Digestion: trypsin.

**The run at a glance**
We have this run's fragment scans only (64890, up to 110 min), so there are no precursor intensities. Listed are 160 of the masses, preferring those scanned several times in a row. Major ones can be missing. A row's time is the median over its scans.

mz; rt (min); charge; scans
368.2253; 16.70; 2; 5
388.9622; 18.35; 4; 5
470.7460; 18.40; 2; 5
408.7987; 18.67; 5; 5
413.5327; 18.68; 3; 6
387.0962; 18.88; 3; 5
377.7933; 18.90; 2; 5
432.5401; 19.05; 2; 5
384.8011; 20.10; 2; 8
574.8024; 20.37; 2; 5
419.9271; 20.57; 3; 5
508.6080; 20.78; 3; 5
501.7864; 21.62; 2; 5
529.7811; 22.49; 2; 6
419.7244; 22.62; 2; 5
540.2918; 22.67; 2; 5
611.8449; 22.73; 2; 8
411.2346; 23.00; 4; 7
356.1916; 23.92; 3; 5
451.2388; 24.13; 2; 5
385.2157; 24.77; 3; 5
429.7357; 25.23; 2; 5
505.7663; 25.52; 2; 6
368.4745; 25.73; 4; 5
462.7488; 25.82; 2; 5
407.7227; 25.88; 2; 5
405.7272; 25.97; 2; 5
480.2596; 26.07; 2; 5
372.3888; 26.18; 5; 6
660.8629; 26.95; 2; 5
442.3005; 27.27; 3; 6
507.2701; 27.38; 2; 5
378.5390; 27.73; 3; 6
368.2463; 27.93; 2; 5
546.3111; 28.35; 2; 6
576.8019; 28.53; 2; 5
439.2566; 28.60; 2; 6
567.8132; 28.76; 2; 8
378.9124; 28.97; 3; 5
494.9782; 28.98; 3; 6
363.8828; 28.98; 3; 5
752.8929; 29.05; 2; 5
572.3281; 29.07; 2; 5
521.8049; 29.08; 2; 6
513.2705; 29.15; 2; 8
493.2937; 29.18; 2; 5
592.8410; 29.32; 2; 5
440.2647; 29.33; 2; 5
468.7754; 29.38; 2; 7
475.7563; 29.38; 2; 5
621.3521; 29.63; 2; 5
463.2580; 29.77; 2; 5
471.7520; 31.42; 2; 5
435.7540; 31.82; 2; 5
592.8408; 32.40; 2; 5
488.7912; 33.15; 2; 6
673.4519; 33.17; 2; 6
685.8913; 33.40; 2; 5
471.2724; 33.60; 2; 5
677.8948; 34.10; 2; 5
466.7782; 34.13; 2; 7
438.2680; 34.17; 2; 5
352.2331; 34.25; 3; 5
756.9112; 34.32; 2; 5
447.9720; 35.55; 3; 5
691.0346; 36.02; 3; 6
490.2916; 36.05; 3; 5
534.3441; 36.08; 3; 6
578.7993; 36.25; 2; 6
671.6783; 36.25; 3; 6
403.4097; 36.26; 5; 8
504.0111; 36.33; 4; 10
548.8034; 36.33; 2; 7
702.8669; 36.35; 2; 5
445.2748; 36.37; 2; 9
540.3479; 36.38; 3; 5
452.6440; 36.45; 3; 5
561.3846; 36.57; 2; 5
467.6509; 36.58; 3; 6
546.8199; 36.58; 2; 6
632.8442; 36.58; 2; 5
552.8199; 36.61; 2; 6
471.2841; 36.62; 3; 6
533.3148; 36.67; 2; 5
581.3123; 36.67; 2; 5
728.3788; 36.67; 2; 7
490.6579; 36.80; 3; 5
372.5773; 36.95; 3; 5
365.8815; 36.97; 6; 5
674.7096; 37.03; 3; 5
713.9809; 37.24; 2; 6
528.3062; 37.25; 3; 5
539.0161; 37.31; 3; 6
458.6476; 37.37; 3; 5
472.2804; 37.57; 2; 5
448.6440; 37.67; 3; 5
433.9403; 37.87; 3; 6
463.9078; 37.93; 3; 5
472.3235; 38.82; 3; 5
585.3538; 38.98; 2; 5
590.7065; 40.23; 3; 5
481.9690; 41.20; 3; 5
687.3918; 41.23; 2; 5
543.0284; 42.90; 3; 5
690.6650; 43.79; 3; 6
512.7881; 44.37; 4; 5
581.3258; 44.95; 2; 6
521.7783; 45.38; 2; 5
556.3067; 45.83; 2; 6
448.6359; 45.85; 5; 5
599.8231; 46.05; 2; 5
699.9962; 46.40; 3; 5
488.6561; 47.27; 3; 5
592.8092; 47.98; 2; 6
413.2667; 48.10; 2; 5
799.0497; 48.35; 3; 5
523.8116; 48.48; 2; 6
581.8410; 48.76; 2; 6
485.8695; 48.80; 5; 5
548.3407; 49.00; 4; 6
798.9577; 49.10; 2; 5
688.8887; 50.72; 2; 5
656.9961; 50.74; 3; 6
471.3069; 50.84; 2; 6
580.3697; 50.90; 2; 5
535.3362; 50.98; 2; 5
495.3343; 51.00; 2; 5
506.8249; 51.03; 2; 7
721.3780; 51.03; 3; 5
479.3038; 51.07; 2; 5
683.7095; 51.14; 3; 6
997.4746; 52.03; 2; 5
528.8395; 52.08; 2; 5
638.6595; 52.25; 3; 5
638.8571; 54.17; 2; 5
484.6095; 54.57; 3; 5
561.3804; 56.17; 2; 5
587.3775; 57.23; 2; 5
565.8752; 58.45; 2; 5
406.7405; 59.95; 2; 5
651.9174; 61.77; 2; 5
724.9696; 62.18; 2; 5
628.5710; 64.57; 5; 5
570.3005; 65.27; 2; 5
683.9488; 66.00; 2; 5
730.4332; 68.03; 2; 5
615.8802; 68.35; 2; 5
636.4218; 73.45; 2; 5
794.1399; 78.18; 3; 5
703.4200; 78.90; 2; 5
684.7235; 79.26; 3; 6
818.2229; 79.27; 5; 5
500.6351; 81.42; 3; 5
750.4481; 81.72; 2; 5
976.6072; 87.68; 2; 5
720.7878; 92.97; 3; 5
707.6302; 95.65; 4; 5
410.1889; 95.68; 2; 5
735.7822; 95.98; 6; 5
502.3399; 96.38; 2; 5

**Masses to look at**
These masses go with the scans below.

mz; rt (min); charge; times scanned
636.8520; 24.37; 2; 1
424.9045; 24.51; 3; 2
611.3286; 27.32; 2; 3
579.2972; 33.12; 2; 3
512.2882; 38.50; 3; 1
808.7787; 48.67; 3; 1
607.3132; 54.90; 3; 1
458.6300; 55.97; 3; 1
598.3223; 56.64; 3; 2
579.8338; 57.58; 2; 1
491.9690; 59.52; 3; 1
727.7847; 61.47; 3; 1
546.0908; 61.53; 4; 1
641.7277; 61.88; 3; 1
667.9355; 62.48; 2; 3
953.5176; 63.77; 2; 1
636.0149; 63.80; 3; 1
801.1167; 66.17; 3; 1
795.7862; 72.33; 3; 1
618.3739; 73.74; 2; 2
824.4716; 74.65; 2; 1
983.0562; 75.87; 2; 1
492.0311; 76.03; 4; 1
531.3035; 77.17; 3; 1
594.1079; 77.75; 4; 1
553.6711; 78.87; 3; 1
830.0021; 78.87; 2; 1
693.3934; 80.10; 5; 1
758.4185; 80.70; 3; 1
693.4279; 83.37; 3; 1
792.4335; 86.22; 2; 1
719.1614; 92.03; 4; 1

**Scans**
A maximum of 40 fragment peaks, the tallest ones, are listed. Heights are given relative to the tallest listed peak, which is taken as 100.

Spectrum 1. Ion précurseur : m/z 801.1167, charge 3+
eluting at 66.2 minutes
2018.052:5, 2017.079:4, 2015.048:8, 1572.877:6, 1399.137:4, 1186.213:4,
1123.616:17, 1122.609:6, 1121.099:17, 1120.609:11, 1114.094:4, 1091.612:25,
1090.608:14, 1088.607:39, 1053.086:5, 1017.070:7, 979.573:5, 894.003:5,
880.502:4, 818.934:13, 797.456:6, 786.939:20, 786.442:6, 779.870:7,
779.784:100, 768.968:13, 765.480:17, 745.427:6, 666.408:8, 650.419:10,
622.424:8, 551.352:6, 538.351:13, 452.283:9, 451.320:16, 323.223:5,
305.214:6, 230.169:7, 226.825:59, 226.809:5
Proposed sequence: (tmtpro)-FVVM(ox)PGRDTVVDVQSK(tmtpro) (high)
Ions assigned: cleaved tag (305.214), y1 (451.320), b1 (452.283), y2 (538.351), b2 (551.352), a3 (622.424), b3 (650.419), y3 (666.408), y11-H2O^2+ (745.427), y4 (765.480), prec-CH4SO^3+ (779.784), b4 (797.456), b12^2+ (818.934), y5 (880.502), y6 (979.573), b7-NH3 (1090.608), b12-CH4SO (1572.877)

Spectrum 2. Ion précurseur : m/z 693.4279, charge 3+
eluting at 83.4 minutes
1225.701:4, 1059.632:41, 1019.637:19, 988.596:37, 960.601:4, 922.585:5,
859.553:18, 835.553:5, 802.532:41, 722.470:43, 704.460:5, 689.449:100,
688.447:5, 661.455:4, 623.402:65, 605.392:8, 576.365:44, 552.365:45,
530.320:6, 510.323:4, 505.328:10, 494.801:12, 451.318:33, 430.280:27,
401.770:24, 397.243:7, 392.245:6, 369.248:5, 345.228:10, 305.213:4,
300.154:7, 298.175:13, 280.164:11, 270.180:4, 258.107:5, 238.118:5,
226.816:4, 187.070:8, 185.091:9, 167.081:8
Proposed sequence: (tmtpro)-SIALIGEAPSIVATK(tmtpro) (high)
Ions assigned: internal-PS-H2O (167.081), internal-PS (185.091), internal-GE (187.070), internal-GEA (258.107), internal-PSI-H2O (280.164), internal-PSI (298.175), internal-IGE (300.154), cleaved tag (305.213), b1 (392.245), internal-PSIV (397.243), y1 (451.318), b2 (505.328), y7^2+ (510.323), y2 (552.365), b3 (576.365), y3-H2O (605.392), y3 (623.402), a4 (661.455), b4 (689.449), y4-H2O (704.460), y4 (722.470), b5 (802.532), y5 (835.553), b6 (859.553), y6 (922.585), a7 (960.601), b7 (988.596), y7 (1019.637), b8 (1059.632), b10-H2O (1225.701)

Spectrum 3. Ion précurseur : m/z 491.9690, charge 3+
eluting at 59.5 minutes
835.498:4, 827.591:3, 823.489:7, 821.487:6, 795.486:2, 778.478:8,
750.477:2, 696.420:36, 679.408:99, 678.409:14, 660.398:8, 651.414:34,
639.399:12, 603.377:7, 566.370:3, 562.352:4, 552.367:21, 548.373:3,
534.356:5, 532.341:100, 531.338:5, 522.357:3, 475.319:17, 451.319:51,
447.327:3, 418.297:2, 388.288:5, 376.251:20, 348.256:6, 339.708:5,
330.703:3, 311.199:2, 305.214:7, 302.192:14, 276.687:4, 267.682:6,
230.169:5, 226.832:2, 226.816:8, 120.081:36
Proposed sequence: (tmtpro)-AVGFVGSTK(tmtpro) (high)
Ions assigned: immonium F (120.081), y2-H2O^2+ (267.682), y2^2+ (276.687), cleaved tag (305.214), y3-H2O^2+ (311.199), y4-H2O^2+ (339.708), a1 (348.256), b1 (376.251), a2 (447.327), y1 (451.319), b2 (475.319), b3 (532.341), y2-H2O (534.356), y2 (552.367), y3 (639.399), a4 (651.414), y4-H2O (678.409), b4 (679.408), y4 (696.420), a5 (750.477), b5 (778.478), y5 (795.486), b6 (835.498)

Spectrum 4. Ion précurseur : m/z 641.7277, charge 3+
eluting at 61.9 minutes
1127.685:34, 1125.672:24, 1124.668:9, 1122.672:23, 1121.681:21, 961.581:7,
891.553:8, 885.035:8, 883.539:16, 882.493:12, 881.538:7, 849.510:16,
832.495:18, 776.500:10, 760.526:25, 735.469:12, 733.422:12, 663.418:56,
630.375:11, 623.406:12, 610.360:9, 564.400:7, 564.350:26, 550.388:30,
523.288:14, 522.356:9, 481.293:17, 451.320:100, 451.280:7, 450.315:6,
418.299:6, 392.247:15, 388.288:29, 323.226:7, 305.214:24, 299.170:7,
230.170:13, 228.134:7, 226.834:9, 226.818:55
Proposed sequence: K(tmtpro)MVINALNANVK(tmtpro) (fairly high); alternatively (tmtpro)-KMVINALNANVK(tmtpro) (very low)
Too few site-determining ions to place the modification firmly.
Ions assigned for the first candidate: internal-IN (228.134), internal-INA (299.170), cleaved tag (305.214), y1 (451.320), b6^2+ (481.293), y2 (550.388), b2 (564.350), b9^2+ (630.375), b3 (663.418), y4 (735.469), b4 (776.500), y5 (849.510), b6 (961.581)

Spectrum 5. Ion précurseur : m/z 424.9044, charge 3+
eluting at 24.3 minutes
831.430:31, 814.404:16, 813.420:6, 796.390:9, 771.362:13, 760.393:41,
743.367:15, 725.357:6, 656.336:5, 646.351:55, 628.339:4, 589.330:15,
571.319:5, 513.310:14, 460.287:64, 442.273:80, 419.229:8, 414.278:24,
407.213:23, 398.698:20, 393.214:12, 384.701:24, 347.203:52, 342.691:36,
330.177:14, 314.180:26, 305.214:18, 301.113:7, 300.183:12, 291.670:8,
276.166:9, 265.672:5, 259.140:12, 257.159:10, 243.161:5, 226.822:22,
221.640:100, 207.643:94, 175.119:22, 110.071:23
Proposed sequence: (tmtpro)-HANGEIATR (high)
Ions assigned: immonium H (110.071), y1 (175.119), b1^2+ (221.640), b2^2+ (257.159), y2-NH3 (259.140), y2 (276.166), internal-NGE (301.113), cleaved tag (305.214), b3^2+ (314.180), y3-NH3 (330.177), b4^2+ (342.691), y3 (347.203), b5-NH3^2+ (398.698), b5^2+ (407.213), a1 (414.278), prec-NH3^3+ (419.229), b1 (442.273), y4 (460.287), b2 (513.310), y5-H2O (571.319), y5 (589.330), y6-H2O (628.339), y6 (646.351), y7-NH3 (743.367), y7 (760.393), b5-NH3 (796.390), b5 (813.420), y8-NH3 (814.404), y8 (831.430)

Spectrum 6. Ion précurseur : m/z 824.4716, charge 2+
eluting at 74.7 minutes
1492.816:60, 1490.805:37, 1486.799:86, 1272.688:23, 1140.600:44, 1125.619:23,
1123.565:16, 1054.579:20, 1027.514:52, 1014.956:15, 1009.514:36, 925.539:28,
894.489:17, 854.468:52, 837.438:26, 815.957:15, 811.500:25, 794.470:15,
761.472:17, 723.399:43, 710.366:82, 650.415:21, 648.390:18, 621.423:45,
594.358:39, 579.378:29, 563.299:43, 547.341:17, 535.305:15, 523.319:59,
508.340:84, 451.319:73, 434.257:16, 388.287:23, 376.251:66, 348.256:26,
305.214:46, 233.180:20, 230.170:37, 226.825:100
Proposed sequence: (tmtpro)-AFAENW(kyn)LGK(tmtpro) (fairly high)
Ions assigned: cleaved tag (305.214), a1 (348.256), b1 (376.251), y1 (451.319), y2 (508.340), b2 (523.319), b3 (594.358), y3 (621.423), b4 (723.399), y4-NH3 (794.470), y4 (811.500), prec-NH3^2+ (815.957), b5 (837.438), y5 (925.539), b6 (1027.514), y6 (1054.579), b7-NH3 (1123.565), y7 (1125.619), b7 (1140.600), y8 (1272.688)

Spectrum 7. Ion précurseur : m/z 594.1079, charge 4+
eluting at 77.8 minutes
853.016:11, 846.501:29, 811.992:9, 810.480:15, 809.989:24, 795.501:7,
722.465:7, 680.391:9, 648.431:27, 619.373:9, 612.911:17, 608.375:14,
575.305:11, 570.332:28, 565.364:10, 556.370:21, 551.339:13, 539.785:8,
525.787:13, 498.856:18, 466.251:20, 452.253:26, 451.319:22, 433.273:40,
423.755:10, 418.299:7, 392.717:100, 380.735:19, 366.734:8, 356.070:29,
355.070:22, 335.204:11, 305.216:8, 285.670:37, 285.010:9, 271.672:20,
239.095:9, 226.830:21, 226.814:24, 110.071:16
Proposed sequence: (tmtpro)-QHVDFFALDLK(tmtpro)K(tmtpro) (high)
Ions assigned: immonium H (110.071), b2^2+ (285.670), cleaved tag (305.216), b3^2+ (335.204), b4^2+ (392.717), b1 (433.273), y1 (451.319), b5^2+ (466.251), y3^2+ (498.856), b6^2+ (539.785), y4^2+ (556.370), b2 (570.332), b7^2+ (575.305), y5^2+ (612.911), y6^2+ (648.431), y8^2+ (795.501), y9^2+ (853.016)

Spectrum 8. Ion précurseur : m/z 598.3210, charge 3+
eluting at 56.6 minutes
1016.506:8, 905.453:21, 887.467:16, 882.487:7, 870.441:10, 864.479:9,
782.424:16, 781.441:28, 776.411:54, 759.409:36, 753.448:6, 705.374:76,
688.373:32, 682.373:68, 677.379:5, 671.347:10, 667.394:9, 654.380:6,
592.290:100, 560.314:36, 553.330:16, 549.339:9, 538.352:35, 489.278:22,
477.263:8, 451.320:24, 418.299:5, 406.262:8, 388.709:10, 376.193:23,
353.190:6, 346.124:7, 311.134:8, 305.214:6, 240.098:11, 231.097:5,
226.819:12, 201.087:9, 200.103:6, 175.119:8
Proposed sequence: (tmtpro)-TFEVTEDESK(tmtpro) (high)
Ions assigned: cleaved tag (305.214), internal-TED (346.124), b1 (406.262), y1 (451.320), y2 (538.352), b2 (553.330), a3 (654.380), y3 (667.394), b3 (682.373), a4 (753.448), b4 (781.441), y4 (782.424), b5-H2O (864.479), b5 (882.487)
Likely interfering peptide: (tmtpro)-GDDLAEQAQALSNR, charge 3, m/z 597.98; its peaks: y1 (175.119), y3 (376.193), b2 (477.263), y4 (489.278), y5 (560.314), b3 (592.290), y6 (688.373), b4 (705.374), y7 (759.409), b5 (776.411), y8 (887.467), b6 (905.453), y9 (1016.506)

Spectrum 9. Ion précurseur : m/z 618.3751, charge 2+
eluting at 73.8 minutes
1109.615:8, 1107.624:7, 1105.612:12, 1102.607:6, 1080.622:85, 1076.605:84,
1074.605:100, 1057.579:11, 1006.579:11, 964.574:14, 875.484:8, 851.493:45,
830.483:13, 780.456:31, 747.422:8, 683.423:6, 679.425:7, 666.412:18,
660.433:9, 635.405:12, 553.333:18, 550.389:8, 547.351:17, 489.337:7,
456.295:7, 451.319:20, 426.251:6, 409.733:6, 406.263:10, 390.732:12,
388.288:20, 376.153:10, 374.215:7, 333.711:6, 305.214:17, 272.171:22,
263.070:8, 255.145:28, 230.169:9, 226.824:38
Proposed sequence: (tmtpro)-TFLNALPR (high)
Ions assigned: y2-NH3 (255.145), y2 (272.171), cleaved tag (305.214), b1 (406.263), y4 (456.295), b2 (553.333), b3 (666.412), y6 (683.423), b4 (780.456), y7 (830.483), b5 (851.493), b6 (964.574)

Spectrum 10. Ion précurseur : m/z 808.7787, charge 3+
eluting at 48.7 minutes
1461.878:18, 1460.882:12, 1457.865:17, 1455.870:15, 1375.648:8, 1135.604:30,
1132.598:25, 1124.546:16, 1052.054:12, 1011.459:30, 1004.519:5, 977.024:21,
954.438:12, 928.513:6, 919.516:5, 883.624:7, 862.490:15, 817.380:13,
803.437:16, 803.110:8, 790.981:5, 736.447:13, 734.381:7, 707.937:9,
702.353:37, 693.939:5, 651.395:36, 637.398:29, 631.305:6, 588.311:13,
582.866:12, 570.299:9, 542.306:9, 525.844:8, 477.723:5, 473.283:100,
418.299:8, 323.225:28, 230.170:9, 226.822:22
Proposed sequence: none found

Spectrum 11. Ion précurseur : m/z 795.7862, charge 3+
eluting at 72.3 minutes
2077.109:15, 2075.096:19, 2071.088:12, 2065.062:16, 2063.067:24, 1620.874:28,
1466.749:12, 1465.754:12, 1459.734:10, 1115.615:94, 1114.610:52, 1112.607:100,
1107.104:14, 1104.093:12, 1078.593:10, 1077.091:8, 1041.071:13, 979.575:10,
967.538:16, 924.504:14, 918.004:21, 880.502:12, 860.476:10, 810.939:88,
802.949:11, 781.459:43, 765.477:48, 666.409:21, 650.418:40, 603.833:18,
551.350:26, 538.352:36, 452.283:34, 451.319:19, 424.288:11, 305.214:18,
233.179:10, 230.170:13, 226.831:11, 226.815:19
Relative to scan 1, this peptide measures about 15.99 Da lighter. Recurring here: scan 1's b2, b3, y1, y2, y3, y4, y5 and y6. Shifted by that mass, divided by the ion's charge: that scan's b4 to 781.459, b12^2+ to 810.939.
Proposed sequence: (tmtpro)-FVVMPGRDTVVDVQSK(tmtpro) (high)
Ions assigned: cleaved tag (305.214), a1 (424.288), y1 (451.319), b1 (452.283), y2 (538.352), b2 (551.350), b8^2+ (603.833), b3 (650.418), y3 (666.409), y4 (765.477), b4 (781.459), y12^2+ (802.949), b12^2+ (810.939), b13^2+ (860.476), y5 (880.502), y14^2+ (918.004), b14^2+ (924.504), y15^2+ (967.538), y6 (979.575), b12 (1620.874)

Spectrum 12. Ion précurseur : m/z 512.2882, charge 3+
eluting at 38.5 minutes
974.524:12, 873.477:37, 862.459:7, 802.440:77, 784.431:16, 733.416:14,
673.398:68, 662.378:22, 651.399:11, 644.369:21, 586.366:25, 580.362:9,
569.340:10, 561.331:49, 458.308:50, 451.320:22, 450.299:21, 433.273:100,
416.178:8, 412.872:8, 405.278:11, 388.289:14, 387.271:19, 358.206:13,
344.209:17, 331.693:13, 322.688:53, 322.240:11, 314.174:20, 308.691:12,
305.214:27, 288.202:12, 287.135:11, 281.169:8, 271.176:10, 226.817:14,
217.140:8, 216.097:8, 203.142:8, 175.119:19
Proposed sequence: (tmtpro)-QQTAESQAVIR (high)
Ions assigned: y1 (175.119), internal-SQ (216.097), y2-NH3 (271.176), internal-SQA (287.135), y2 (288.202), cleaved tag (305.214), y3 (387.271), a1 (405.278), internal-AESQ (416.178), b1 (433.273), y4 (458.308), b2 (561.331), y5-NH3 (569.340), y5 (586.366), b3-H2O (644.369), b3 (662.378), y6 (673.398), b4 (733.416), y7-H2O (784.431), y7 (802.440), b5 (862.459), y8 (873.477), y9 (974.524)

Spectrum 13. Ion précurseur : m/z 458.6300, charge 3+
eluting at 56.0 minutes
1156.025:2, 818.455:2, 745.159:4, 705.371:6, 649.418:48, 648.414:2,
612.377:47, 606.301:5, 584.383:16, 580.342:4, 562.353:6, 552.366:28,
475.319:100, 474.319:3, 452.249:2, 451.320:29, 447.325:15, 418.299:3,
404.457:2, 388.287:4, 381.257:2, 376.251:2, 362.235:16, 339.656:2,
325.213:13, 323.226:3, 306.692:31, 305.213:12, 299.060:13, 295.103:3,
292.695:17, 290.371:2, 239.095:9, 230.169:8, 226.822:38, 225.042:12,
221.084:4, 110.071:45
Proposed sequence: (tmtpro)-GLHIPTK(tmtpro) (high)
Ions assigned: immonium H (110.071), cleaved tag (305.213), b3^2+ (306.692), y3^2+ (325.213), b1 (362.235), a2 (447.325), y1 (451.320), b2 (475.319), y2 (552.366), a3 (584.383), b3 (612.377), y3 (649.418)

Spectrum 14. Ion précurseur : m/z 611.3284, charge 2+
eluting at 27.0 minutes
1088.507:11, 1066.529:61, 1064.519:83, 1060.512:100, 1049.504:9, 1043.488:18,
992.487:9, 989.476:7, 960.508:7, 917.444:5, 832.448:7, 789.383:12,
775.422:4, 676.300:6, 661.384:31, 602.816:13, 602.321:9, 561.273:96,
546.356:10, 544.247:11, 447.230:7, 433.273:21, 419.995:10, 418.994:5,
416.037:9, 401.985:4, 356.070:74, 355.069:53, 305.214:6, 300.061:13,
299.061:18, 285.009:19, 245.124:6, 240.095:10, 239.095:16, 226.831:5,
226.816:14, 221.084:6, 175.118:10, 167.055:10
Proposed sequence: (tmtpro)-QLDNGQSR (high)
Ions assigned: y1 (175.118), y2-NH3 (245.124), cleaved tag (305.214), b1 (433.273), y4 (447.230), y5-NH3 (544.247), b2 (546.356), y5 (561.273), prec-H2O^2+ (602.321), prec-NH3^2+ (602.816), b3 (661.384), y6 (676.300), b4 (775.422), y7 (789.383), b5 (832.448), b6 (960.508)

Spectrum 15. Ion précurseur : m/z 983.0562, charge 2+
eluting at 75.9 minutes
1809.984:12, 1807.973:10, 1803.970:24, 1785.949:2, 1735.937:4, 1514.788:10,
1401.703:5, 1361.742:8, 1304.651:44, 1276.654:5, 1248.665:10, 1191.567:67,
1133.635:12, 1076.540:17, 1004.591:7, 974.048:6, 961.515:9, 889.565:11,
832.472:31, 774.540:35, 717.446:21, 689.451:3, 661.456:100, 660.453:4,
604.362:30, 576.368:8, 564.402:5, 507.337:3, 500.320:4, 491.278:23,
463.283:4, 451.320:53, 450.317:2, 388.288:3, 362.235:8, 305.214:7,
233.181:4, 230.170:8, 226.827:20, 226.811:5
Proposed sequence: (tmtpro)-GEIIDEDDLPIK(tmtpro) (high)
Ions assigned: cleaved tag (305.214), b1 (362.235), y1 (451.320), a2 (463.283), b2 (491.278), y2 (564.402), a3 (576.368), b3 (604.362), y3 (661.456), a4 (689.451), b4 (717.446), y4 (774.540), b5 (832.472), y5 (889.565), b6 (961.515), prec-H2O^2+ (974.048), y6 (1004.591), b7 (1076.540), y7 (1133.635), b8 (1191.567), y8 (1248.665), a9 (1276.654), b9 (1304.651), y9 (1361.742), b10 (1401.703), b11 (1514.788)

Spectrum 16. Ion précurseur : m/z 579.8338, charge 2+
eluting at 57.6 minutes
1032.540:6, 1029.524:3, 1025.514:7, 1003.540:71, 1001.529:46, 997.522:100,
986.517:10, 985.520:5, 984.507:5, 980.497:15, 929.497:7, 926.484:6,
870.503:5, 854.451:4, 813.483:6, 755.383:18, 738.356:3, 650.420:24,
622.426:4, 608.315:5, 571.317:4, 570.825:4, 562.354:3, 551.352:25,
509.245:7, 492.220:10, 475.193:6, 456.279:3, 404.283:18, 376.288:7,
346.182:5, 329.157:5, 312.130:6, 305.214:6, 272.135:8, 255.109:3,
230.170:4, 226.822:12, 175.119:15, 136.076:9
Proposed sequence: (tmtpro)-VFVYGNR (high)
Ions assigned: immonium Y (136.076), y1 (175.119), y2-NH3 (272.135), cleaved tag (305.214), y3-NH3 (329.157), y3 (346.182), a1 (376.288), b1 (404.283), y4-NH3 (492.220), y4 (509.245), b2 (551.352), prec-H2O^2+ (570.825), prec-NH3^2+ (571.317), y5 (608.315), a3 (622.426), b3 (650.420), y6-NH3 (738.356), y6 (755.383), b4 (813.483), b5 (870.503)

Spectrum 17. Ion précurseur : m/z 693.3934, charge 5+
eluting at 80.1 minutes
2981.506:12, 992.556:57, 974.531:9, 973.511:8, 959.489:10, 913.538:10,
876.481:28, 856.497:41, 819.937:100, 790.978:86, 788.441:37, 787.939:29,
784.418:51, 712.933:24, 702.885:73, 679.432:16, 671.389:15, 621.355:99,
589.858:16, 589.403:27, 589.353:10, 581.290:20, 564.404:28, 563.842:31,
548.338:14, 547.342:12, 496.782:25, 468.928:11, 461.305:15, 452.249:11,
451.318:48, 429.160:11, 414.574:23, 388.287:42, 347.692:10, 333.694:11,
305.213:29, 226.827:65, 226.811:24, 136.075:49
Proposed sequence: (tmtpro)-M(ox)ELK(tmtpro)DYYAIMGVK(tmtpro)PTDDLK(tmtpro) (high)
Ions assigned: immonium Y (136.075), cleaved tag (305.213), internal-PTDD (429.160), y1 (451.318), b1 (452.249), y6^2+ (496.782), internal-K(tmtpro)D (548.338), b4^2+ (563.842), y2 (564.404), b2 (581.290), b5^2+ (621.355), y3 (679.432), b6^2+ (702.885), y7^2+ (712.933), b7^2+ (784.418), y9^2+ (790.978), b8^2+ (819.937), y10^2+ (856.497), b9^2+ (876.481), y6 (992.556)

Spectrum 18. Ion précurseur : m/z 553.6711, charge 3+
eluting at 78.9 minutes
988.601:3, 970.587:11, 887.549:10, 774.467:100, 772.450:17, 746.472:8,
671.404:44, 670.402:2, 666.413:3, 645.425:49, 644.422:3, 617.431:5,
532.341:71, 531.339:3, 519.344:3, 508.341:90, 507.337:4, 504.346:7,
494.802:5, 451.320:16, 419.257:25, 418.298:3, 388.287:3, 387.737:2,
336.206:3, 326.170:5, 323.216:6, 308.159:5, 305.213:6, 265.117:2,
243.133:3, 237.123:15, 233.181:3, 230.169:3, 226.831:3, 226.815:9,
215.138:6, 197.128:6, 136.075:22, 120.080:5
Proposed sequence: (tmtpro)-NLLEITYGK(tmtpro) (high)
Ions assigned: immonium Y (136.075), internal-IT-H2O (197.128), internal-IT (215.138), internal-TY-CO (237.123), internal-LE (243.133), internal-TY (265.117), cleaved tag (305.213), y3^2+ (336.206), b1 (419.257), y1 (451.320), a2 (504.346), y2 (508.341), b2 (532.341), a3 (617.431), b3 (645.425), y3 (671.404), a4 (746.472), y4 (772.450), b4 (774.467), b5 (887.549), b6-H2O (970.587), b6 (988.601)

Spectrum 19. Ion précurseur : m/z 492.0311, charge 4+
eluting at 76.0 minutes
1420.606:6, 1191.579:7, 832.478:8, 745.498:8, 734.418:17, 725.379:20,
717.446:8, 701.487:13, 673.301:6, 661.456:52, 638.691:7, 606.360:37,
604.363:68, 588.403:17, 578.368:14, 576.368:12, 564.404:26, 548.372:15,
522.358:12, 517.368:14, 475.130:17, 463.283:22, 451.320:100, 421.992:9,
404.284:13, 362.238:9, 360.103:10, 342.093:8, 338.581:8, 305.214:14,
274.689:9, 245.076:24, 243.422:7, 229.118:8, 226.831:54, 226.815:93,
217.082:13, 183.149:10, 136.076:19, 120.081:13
Same neutral mass as scan 15, at another charge and at about the same time. Shared peaks include scan 15's b1, b3, b4, b5, b8, y1, y2 and y3.
Proposed sequence: (tmtpro)-GEIIDEDDLPIK(tmtpro) (high)
Ions assigned: cleaved tag (305.214), internal-DED-H2O (342.093), internal-DED (360.103), b1 (362.238), y1 (451.320), a2 (463.283), internal-DEDD (475.130), y2 (564.404), a3 (576.368), b3 (604.363), y3 (661.456), b4 (717.446), b5 (832.478), b8 (1191.579)

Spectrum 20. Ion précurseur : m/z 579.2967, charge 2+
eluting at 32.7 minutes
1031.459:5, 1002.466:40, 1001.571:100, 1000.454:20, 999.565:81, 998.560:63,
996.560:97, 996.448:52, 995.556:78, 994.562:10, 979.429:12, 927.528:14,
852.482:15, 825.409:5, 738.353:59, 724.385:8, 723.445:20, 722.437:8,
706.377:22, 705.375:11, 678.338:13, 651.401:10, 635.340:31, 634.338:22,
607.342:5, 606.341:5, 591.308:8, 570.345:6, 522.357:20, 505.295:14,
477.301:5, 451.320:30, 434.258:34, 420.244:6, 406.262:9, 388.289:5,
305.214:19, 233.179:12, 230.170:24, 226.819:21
Proposed sequence: (tmtpro)-DGNSFSAR (fairly high)
Ions assigned: cleaved tag (305.214), b1 (420.244), b3 (591.308), b4 (678.338), y7 (738.353), b5 (825.409)

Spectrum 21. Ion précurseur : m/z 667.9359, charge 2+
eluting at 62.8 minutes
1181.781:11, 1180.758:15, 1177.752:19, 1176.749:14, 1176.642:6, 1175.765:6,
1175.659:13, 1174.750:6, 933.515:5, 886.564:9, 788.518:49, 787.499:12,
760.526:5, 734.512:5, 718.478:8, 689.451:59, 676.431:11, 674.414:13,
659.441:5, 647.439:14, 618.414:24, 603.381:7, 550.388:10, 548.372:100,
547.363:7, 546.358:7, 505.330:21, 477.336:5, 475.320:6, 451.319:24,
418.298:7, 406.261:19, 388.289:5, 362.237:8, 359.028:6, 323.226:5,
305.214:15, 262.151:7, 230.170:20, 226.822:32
Proposed sequence: (tmtpro)-GLALAGPK(tmtpro) (medium)
Ions assigned: cleaved tag (305.214), b1 (362.237), y1 (451.319), b2 (475.320), b3 (546.358), y2 (548.372), b4 (659.441), y4 (676.431), b6 (787.499)

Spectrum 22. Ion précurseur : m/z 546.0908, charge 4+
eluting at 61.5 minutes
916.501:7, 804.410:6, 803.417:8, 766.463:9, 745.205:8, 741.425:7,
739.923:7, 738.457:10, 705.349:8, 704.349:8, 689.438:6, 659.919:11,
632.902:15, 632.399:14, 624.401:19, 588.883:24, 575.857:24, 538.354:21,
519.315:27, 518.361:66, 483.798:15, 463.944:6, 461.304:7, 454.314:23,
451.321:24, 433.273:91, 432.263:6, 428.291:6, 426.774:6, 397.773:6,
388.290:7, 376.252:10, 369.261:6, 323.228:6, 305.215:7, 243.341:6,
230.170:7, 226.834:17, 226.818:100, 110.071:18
Proposed sequence: (tmtpro)-K(tmtpro)GLPTAAAPDLSK(tmtpro) (high)
Ions assigned: cleaved tag (305.215), b1^2+ (369.261), b2^2+ (397.773), y5^2+ (432.263), y1 (451.321), b3^2+ (454.314), y2 (538.354), b6^2+ (588.883), b7^2+ (624.401), b8^2+ (659.919), y4 (766.463)

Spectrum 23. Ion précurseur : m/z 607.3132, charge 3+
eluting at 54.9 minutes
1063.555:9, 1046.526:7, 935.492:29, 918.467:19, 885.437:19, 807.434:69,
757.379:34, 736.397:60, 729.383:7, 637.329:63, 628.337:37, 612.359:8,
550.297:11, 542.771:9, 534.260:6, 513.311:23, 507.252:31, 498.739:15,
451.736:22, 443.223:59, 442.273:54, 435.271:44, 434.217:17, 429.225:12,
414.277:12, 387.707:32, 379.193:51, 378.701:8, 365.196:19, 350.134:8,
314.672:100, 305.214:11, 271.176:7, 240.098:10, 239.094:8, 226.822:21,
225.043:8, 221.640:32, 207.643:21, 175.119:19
Proposed sequence: (tmtpro)-HADEQQAVSDFIR (high)
Ions assigned: y1 (175.119), b1^2+ (221.640), y2-NH3 (271.176), cleaved tag (305.214), b3^2+ (314.672), internal-SDF (350.134), b4^2+ (379.193), a1 (414.277), b5-H2O^2+ (434.217), y3 (435.271), b1 (442.273), b5^2+ (443.223), b6-NH3^2+ (498.739), b6^2+ (507.252), b2 (513.311), b7-NH3^2+ (534.260), b7^2+ (542.771), y4 (550.297), b3 (628.337), y5 (637.329), a4 (729.383), y6 (736.397), b4 (757.379), y7 (807.434), b5 (885.437), y8-NH3 (918.467), y8 (935.492), y9-NH3 (1046.526), y9 (1063.555)

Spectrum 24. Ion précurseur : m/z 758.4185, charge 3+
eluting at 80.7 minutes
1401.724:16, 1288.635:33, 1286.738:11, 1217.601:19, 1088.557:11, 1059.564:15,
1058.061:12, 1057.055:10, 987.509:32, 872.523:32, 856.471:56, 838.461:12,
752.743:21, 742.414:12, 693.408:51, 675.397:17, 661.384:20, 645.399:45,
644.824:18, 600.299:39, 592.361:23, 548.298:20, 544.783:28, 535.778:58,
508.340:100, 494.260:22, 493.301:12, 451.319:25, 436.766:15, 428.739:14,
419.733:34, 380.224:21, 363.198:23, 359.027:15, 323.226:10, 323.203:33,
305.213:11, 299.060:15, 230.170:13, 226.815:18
Proposed sequence: (tmtpro)-TSVTYMTEAILNHGK(tmtpro) (high)
Ions assigned: cleaved tag (305.213), y3^2+ (323.203), y4^2+ (380.224), y5^2+ (436.766), y1 (451.319), y2 (508.340), b3 (592.361), y3 (645.399), b4-H2O (675.397), b4 (693.408), y4-NH3 (742.414), prec-NH3^3+ (752.743), b5-H2O (838.461), b5 (856.471), y5 (872.523), b6 (987.509), b7 (1088.557), b8 (1217.601), y9 (1286.738), b9 (1288.635), b10 (1401.724)

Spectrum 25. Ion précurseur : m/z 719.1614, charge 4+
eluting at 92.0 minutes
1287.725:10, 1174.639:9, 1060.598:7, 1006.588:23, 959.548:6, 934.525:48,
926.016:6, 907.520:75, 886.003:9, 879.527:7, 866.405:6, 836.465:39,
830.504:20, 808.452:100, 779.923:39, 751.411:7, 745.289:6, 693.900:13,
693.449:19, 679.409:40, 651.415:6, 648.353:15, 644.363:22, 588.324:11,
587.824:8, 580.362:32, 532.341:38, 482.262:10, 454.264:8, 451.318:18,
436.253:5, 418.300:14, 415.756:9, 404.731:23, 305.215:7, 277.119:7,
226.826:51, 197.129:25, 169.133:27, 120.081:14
Proposed sequence: (tmtpro)-INFEVVPVLGDVLNTEHLEK(tmtpro) (high)
Ions assigned: immonium F (120.081), internal-VP-CO (169.133), internal-VP (197.129), internal-FE (277.119), cleaved tag (305.215), y4^2+ (415.756), b1 (418.300), y1 (451.318), internal-PVLGD (482.262), b2 (532.341), y2 (580.362), y7^2+ (587.824), y7^2+ isotope (588.324), y8^2+ (644.363), a3 (651.415), b3 (679.409), y3 (693.449), y9^2+ (693.900), y10^2+ (751.411), y11^2+ (779.923), b4 (808.452), y4 (830.504), y12^2+ (836.465), a5 (879.527), y13^2+ (886.003), b5 (907.520), y14-NH3^2+ (926.016), y14^2+ (934.525), y5 (959.548), b6 (1006.588), y6 (1060.598), y7 (1174.639), y8 (1287.725)

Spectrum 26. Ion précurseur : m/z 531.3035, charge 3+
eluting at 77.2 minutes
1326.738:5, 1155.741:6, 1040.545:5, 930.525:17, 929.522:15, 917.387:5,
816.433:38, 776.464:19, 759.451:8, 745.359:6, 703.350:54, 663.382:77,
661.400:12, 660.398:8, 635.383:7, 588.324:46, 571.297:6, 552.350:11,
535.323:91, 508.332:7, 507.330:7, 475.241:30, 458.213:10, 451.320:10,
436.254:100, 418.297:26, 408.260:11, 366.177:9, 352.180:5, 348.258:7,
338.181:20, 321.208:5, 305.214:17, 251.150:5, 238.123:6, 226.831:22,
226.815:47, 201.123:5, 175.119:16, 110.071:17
Proposed sequence: (tmtpro)-MVQLLDIHYR (high)
Ions assigned: immonium H (110.071), y1 (175.119), y3^2+ (238.123), internal-IH (251.150), cleaved tag (305.214), y2 (338.181), y5^2+ (352.180), internal-DIH (366.177), a1 (408.260), b1 (436.254), y3-NH3 (458.213), y3 (475.241), a2 (507.330), b2 (535.323), y4-NH3 (571.297), y4 (588.324), a3 (635.383), b3 (663.382), y5 (703.350), b4 (776.464), y6 (816.433), y7 (929.522), y7 isotope (930.525), y8-NH3 (1040.545)

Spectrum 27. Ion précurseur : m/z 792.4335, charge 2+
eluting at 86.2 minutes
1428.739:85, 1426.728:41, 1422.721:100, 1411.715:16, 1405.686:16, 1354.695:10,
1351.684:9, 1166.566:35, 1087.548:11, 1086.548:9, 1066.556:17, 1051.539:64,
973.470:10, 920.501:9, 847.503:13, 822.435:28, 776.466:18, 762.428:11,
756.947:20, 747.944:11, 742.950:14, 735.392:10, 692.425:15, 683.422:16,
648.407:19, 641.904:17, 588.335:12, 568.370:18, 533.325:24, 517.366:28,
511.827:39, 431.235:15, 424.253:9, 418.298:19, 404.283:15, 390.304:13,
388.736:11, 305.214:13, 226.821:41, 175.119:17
Proposed sequence: (tmtpro)-IDMASPFIVMR (high)
Ions assigned: y1 (175.119), cleaved tag (305.214), a1 (390.304), b1 (418.298), b2 (533.325), y6 (762.428), b5 (822.435), y8 (920.501), y9 (1051.539), b7 (1066.556), y10 (1166.566)

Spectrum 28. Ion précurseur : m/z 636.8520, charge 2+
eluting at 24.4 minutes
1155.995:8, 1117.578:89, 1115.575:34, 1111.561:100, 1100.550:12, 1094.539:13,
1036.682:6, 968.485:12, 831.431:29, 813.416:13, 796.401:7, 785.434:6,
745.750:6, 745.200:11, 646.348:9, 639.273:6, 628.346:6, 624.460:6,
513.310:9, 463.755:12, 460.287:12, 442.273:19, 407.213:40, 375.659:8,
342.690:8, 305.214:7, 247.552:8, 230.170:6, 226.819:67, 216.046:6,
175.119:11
The same neutral mass as scan 5, at another charge and at about the same time. Shared peaks include that scan's b2, b4^2+, b5, b5^2+, y1, y4, y6 and y8.
Proposed sequence: (tmtpro)-HANGEIATR (high)
Ions assigned: y1 (175.119), cleaved tag (305.214), b4^2+ (342.690), b5^2+ (407.213), b1 (442.273), y4 (460.287), b6^2+ (463.755), b2 (513.310), y6 (646.348), b5 (813.416), y8 (831.431)

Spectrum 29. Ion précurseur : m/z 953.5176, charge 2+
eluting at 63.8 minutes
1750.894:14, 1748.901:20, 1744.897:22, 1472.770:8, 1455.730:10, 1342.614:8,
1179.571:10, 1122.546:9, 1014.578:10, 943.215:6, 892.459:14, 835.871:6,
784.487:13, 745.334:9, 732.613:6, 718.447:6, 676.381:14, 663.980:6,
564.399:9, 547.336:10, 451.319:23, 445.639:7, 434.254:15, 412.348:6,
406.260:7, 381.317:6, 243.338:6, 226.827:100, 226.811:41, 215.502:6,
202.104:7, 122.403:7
Proposed sequence: (tmtpro)-EIETDTEGYLK(tmtpro) (high)
Ions assigned: a1 (406.260), b1 (434.254), y1 (451.319), b2 (547.336), y2 (564.399), b3 (676.381), y4 (784.487), b5 (892.459), y6 (1014.578), b7 (1122.546), b8 (1179.571), b9 (1342.614), b10 (1455.730), y10 (1472.770)

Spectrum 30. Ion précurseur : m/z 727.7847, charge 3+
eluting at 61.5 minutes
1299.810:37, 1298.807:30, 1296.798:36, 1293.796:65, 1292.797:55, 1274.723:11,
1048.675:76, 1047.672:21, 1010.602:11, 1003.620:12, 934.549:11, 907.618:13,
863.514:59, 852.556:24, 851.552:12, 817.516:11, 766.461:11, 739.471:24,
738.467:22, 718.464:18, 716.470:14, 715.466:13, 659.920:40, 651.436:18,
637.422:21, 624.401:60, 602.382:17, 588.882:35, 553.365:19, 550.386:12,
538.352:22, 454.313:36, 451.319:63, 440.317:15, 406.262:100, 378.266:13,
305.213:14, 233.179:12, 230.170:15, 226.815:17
Same neutral mass as scan 22, at another charge and at about the same time. The peaks in common include that scan's b3^2+, b6^2+, b7^2+, b8^2+, y1, y2 and y4.
Proposed sequence: (tmtpro)-K(tmtpro)GLPTAAAPDLSK(tmtpro) (high)
Ions assigned: cleaved tag (305.213), y1 (451.319), b3^2+ (454.313), y2 (538.352), b5^2+ (553.365), b6^2+ (588.882), b7^2+ (624.401), y3 (651.436), b8^2+ (659.920), y4 (766.461), y5 (863.514), b3 (907.618), y6 (934.549), y10 (1274.723)
Likely interfering peptide: (tmtpro)-TPVLTSVK(tmtpro), charge 2, m/z 726.97; its peaks: y2 (550.386), b3 (602.382), y3 (637.422), b4 (715.466), y4 (738.467), y5 (851.552), y7 (1047.672)

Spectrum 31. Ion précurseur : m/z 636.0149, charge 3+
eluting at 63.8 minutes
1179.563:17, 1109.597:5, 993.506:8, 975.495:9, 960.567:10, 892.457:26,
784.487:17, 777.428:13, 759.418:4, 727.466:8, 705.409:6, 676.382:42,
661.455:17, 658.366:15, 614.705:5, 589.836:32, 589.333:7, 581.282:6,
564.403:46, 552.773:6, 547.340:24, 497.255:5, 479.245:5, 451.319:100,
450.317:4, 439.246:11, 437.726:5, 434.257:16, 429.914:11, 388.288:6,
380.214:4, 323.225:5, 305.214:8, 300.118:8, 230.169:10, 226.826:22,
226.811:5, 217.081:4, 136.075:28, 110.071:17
Same neutral mass as scan 29, in a different charge state and at about the same time. Shared peaks include that scan's b1, b2, b3, b5, b8, y1, y2 and y4.
Proposed sequence: (tmtpro)-EIETDTEGYLK(tmtpro) (high)
Ions assigned: immonium Y (136.075), internal-TD (217.081), cleaved tag (305.214), b1 (434.257), y1 (451.319), b2 (547.340), y2 (564.403), b3-H2O (658.366), b3 (676.382), y3 (727.466), b4-H2O (759.418), b4 (777.428), y4 (784.487), b5 (892.457), b6-H2O (975.495), b6 (993.506), b8 (1179.563)

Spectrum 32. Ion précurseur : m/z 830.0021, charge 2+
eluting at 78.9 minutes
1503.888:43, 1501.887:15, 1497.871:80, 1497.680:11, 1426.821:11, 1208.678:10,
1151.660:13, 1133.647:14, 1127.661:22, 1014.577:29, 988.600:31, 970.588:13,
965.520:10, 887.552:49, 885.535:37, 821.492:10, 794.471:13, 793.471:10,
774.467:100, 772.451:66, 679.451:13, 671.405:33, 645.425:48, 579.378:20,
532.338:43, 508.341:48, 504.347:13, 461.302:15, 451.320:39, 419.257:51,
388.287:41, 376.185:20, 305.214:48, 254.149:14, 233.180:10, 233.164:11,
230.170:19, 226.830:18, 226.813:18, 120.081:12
Same neutral mass as scan 18, at another charge and at about the same time. The peaks in common include that scan's b3, b4, b5, b6, y1, y2, y3 and y4.
Proposed sequence: (tmtpro)-NLLEITYGK(tmtpro) (high)
Ions assigned: cleaved tag (305.214), b1 (419.257), y1 (451.320), a2 (504.347), y2 (508.341), b2 (532.338), b3 (645.425), y3 (671.405), y4 (772.451), b4 (774.467), prec-NH3^2+ (821.492), y5 (885.535), b5 (887.552), b6-H2O (970.588), b6 (988.600), y6 (1014.577), y7 (1127.661), b7-H2O (1133.647), b7 (1151.660), b8 (1208.678)

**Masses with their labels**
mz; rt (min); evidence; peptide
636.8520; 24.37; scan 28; (tmtpro)-HANGEIATR
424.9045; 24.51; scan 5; (tmtpro)-HANGEIATR
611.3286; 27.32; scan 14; (tmtpro)-QLDNGQSR
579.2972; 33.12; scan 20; (tmtpro)-DGNSFSAR
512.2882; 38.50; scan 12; (tmtpro)-QQTAESQAVIR
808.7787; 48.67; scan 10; no label
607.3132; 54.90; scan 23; (tmtpro)-HADEQQAVSDFIR
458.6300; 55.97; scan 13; (tmtpro)-GLHIPTK(tmtpro)
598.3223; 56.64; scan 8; (tmtpro)-TFEVTEDESK(tmtpro)
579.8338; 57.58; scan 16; (tmtpro)-VFVYGNR
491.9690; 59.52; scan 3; (tmtpro)-AVGFVGSTK(tmtpro)
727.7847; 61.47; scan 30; (tmtpro)-K(tmtpro)GLPTAAAPDLSK(tmtpro)
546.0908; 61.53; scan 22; (tmtpro)-K(tmtpro)GLPTAAAPDLSK(tmtpro)
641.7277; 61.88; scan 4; K(tmtpro)MVINALNANVK(tmtpro) (site uncertain)
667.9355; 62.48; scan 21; (tmtpro)-GLALAGPK(tmtpro) (uncertain)
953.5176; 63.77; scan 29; (tmtpro)-EIETDTEGYLK(tmtpro)
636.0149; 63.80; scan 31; (tmtpro)-EIETDTEGYLK(tmtpro)
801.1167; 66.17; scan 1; (tmtpro)-FVVM(ox)PGRDTVVDVQSK(tmtpro)
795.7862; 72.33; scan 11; (tmtpro)-FVVMPGRDTVVDVQSK(tmtpro)
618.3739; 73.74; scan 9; (tmtpro)-TFLNALPR
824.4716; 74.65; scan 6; (tmtpro)-AFAENW(kyn)LGK(tmtpro)
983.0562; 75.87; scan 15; (tmtpro)-GEIIDEDDLPIK(tmtpro)
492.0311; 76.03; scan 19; (tmtpro)-GEIIDEDDLPIK(tmtpro)
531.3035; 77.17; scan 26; (tmtpro)-MVQLLDIHYR
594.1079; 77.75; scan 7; (tmtpro)-QHVDFFALDLK(tmtpro)K(tmtpro)
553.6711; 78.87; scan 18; (tmtpro)-NLLEITYGK(tmtpro)
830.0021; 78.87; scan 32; (tmtpro)-NLLEITYGK(tmtpro)
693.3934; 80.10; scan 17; (tmtpro)-M(ox)ELK(tmtpro)DYYAIMGVK(tmtpro)PTDDLK(tmtpro)
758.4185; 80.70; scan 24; (tmtpro)-TSVTYMTEAILNHGK(tmtpro)
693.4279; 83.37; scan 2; (tmtpro)-SIALIGEAPSIVATK(tmtpro)
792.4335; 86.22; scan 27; (tmtpro)-IDMASPFIVMR
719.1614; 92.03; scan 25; (tmtpro)-INFEVVPVLGDVLNTEHLEK(tmtpro)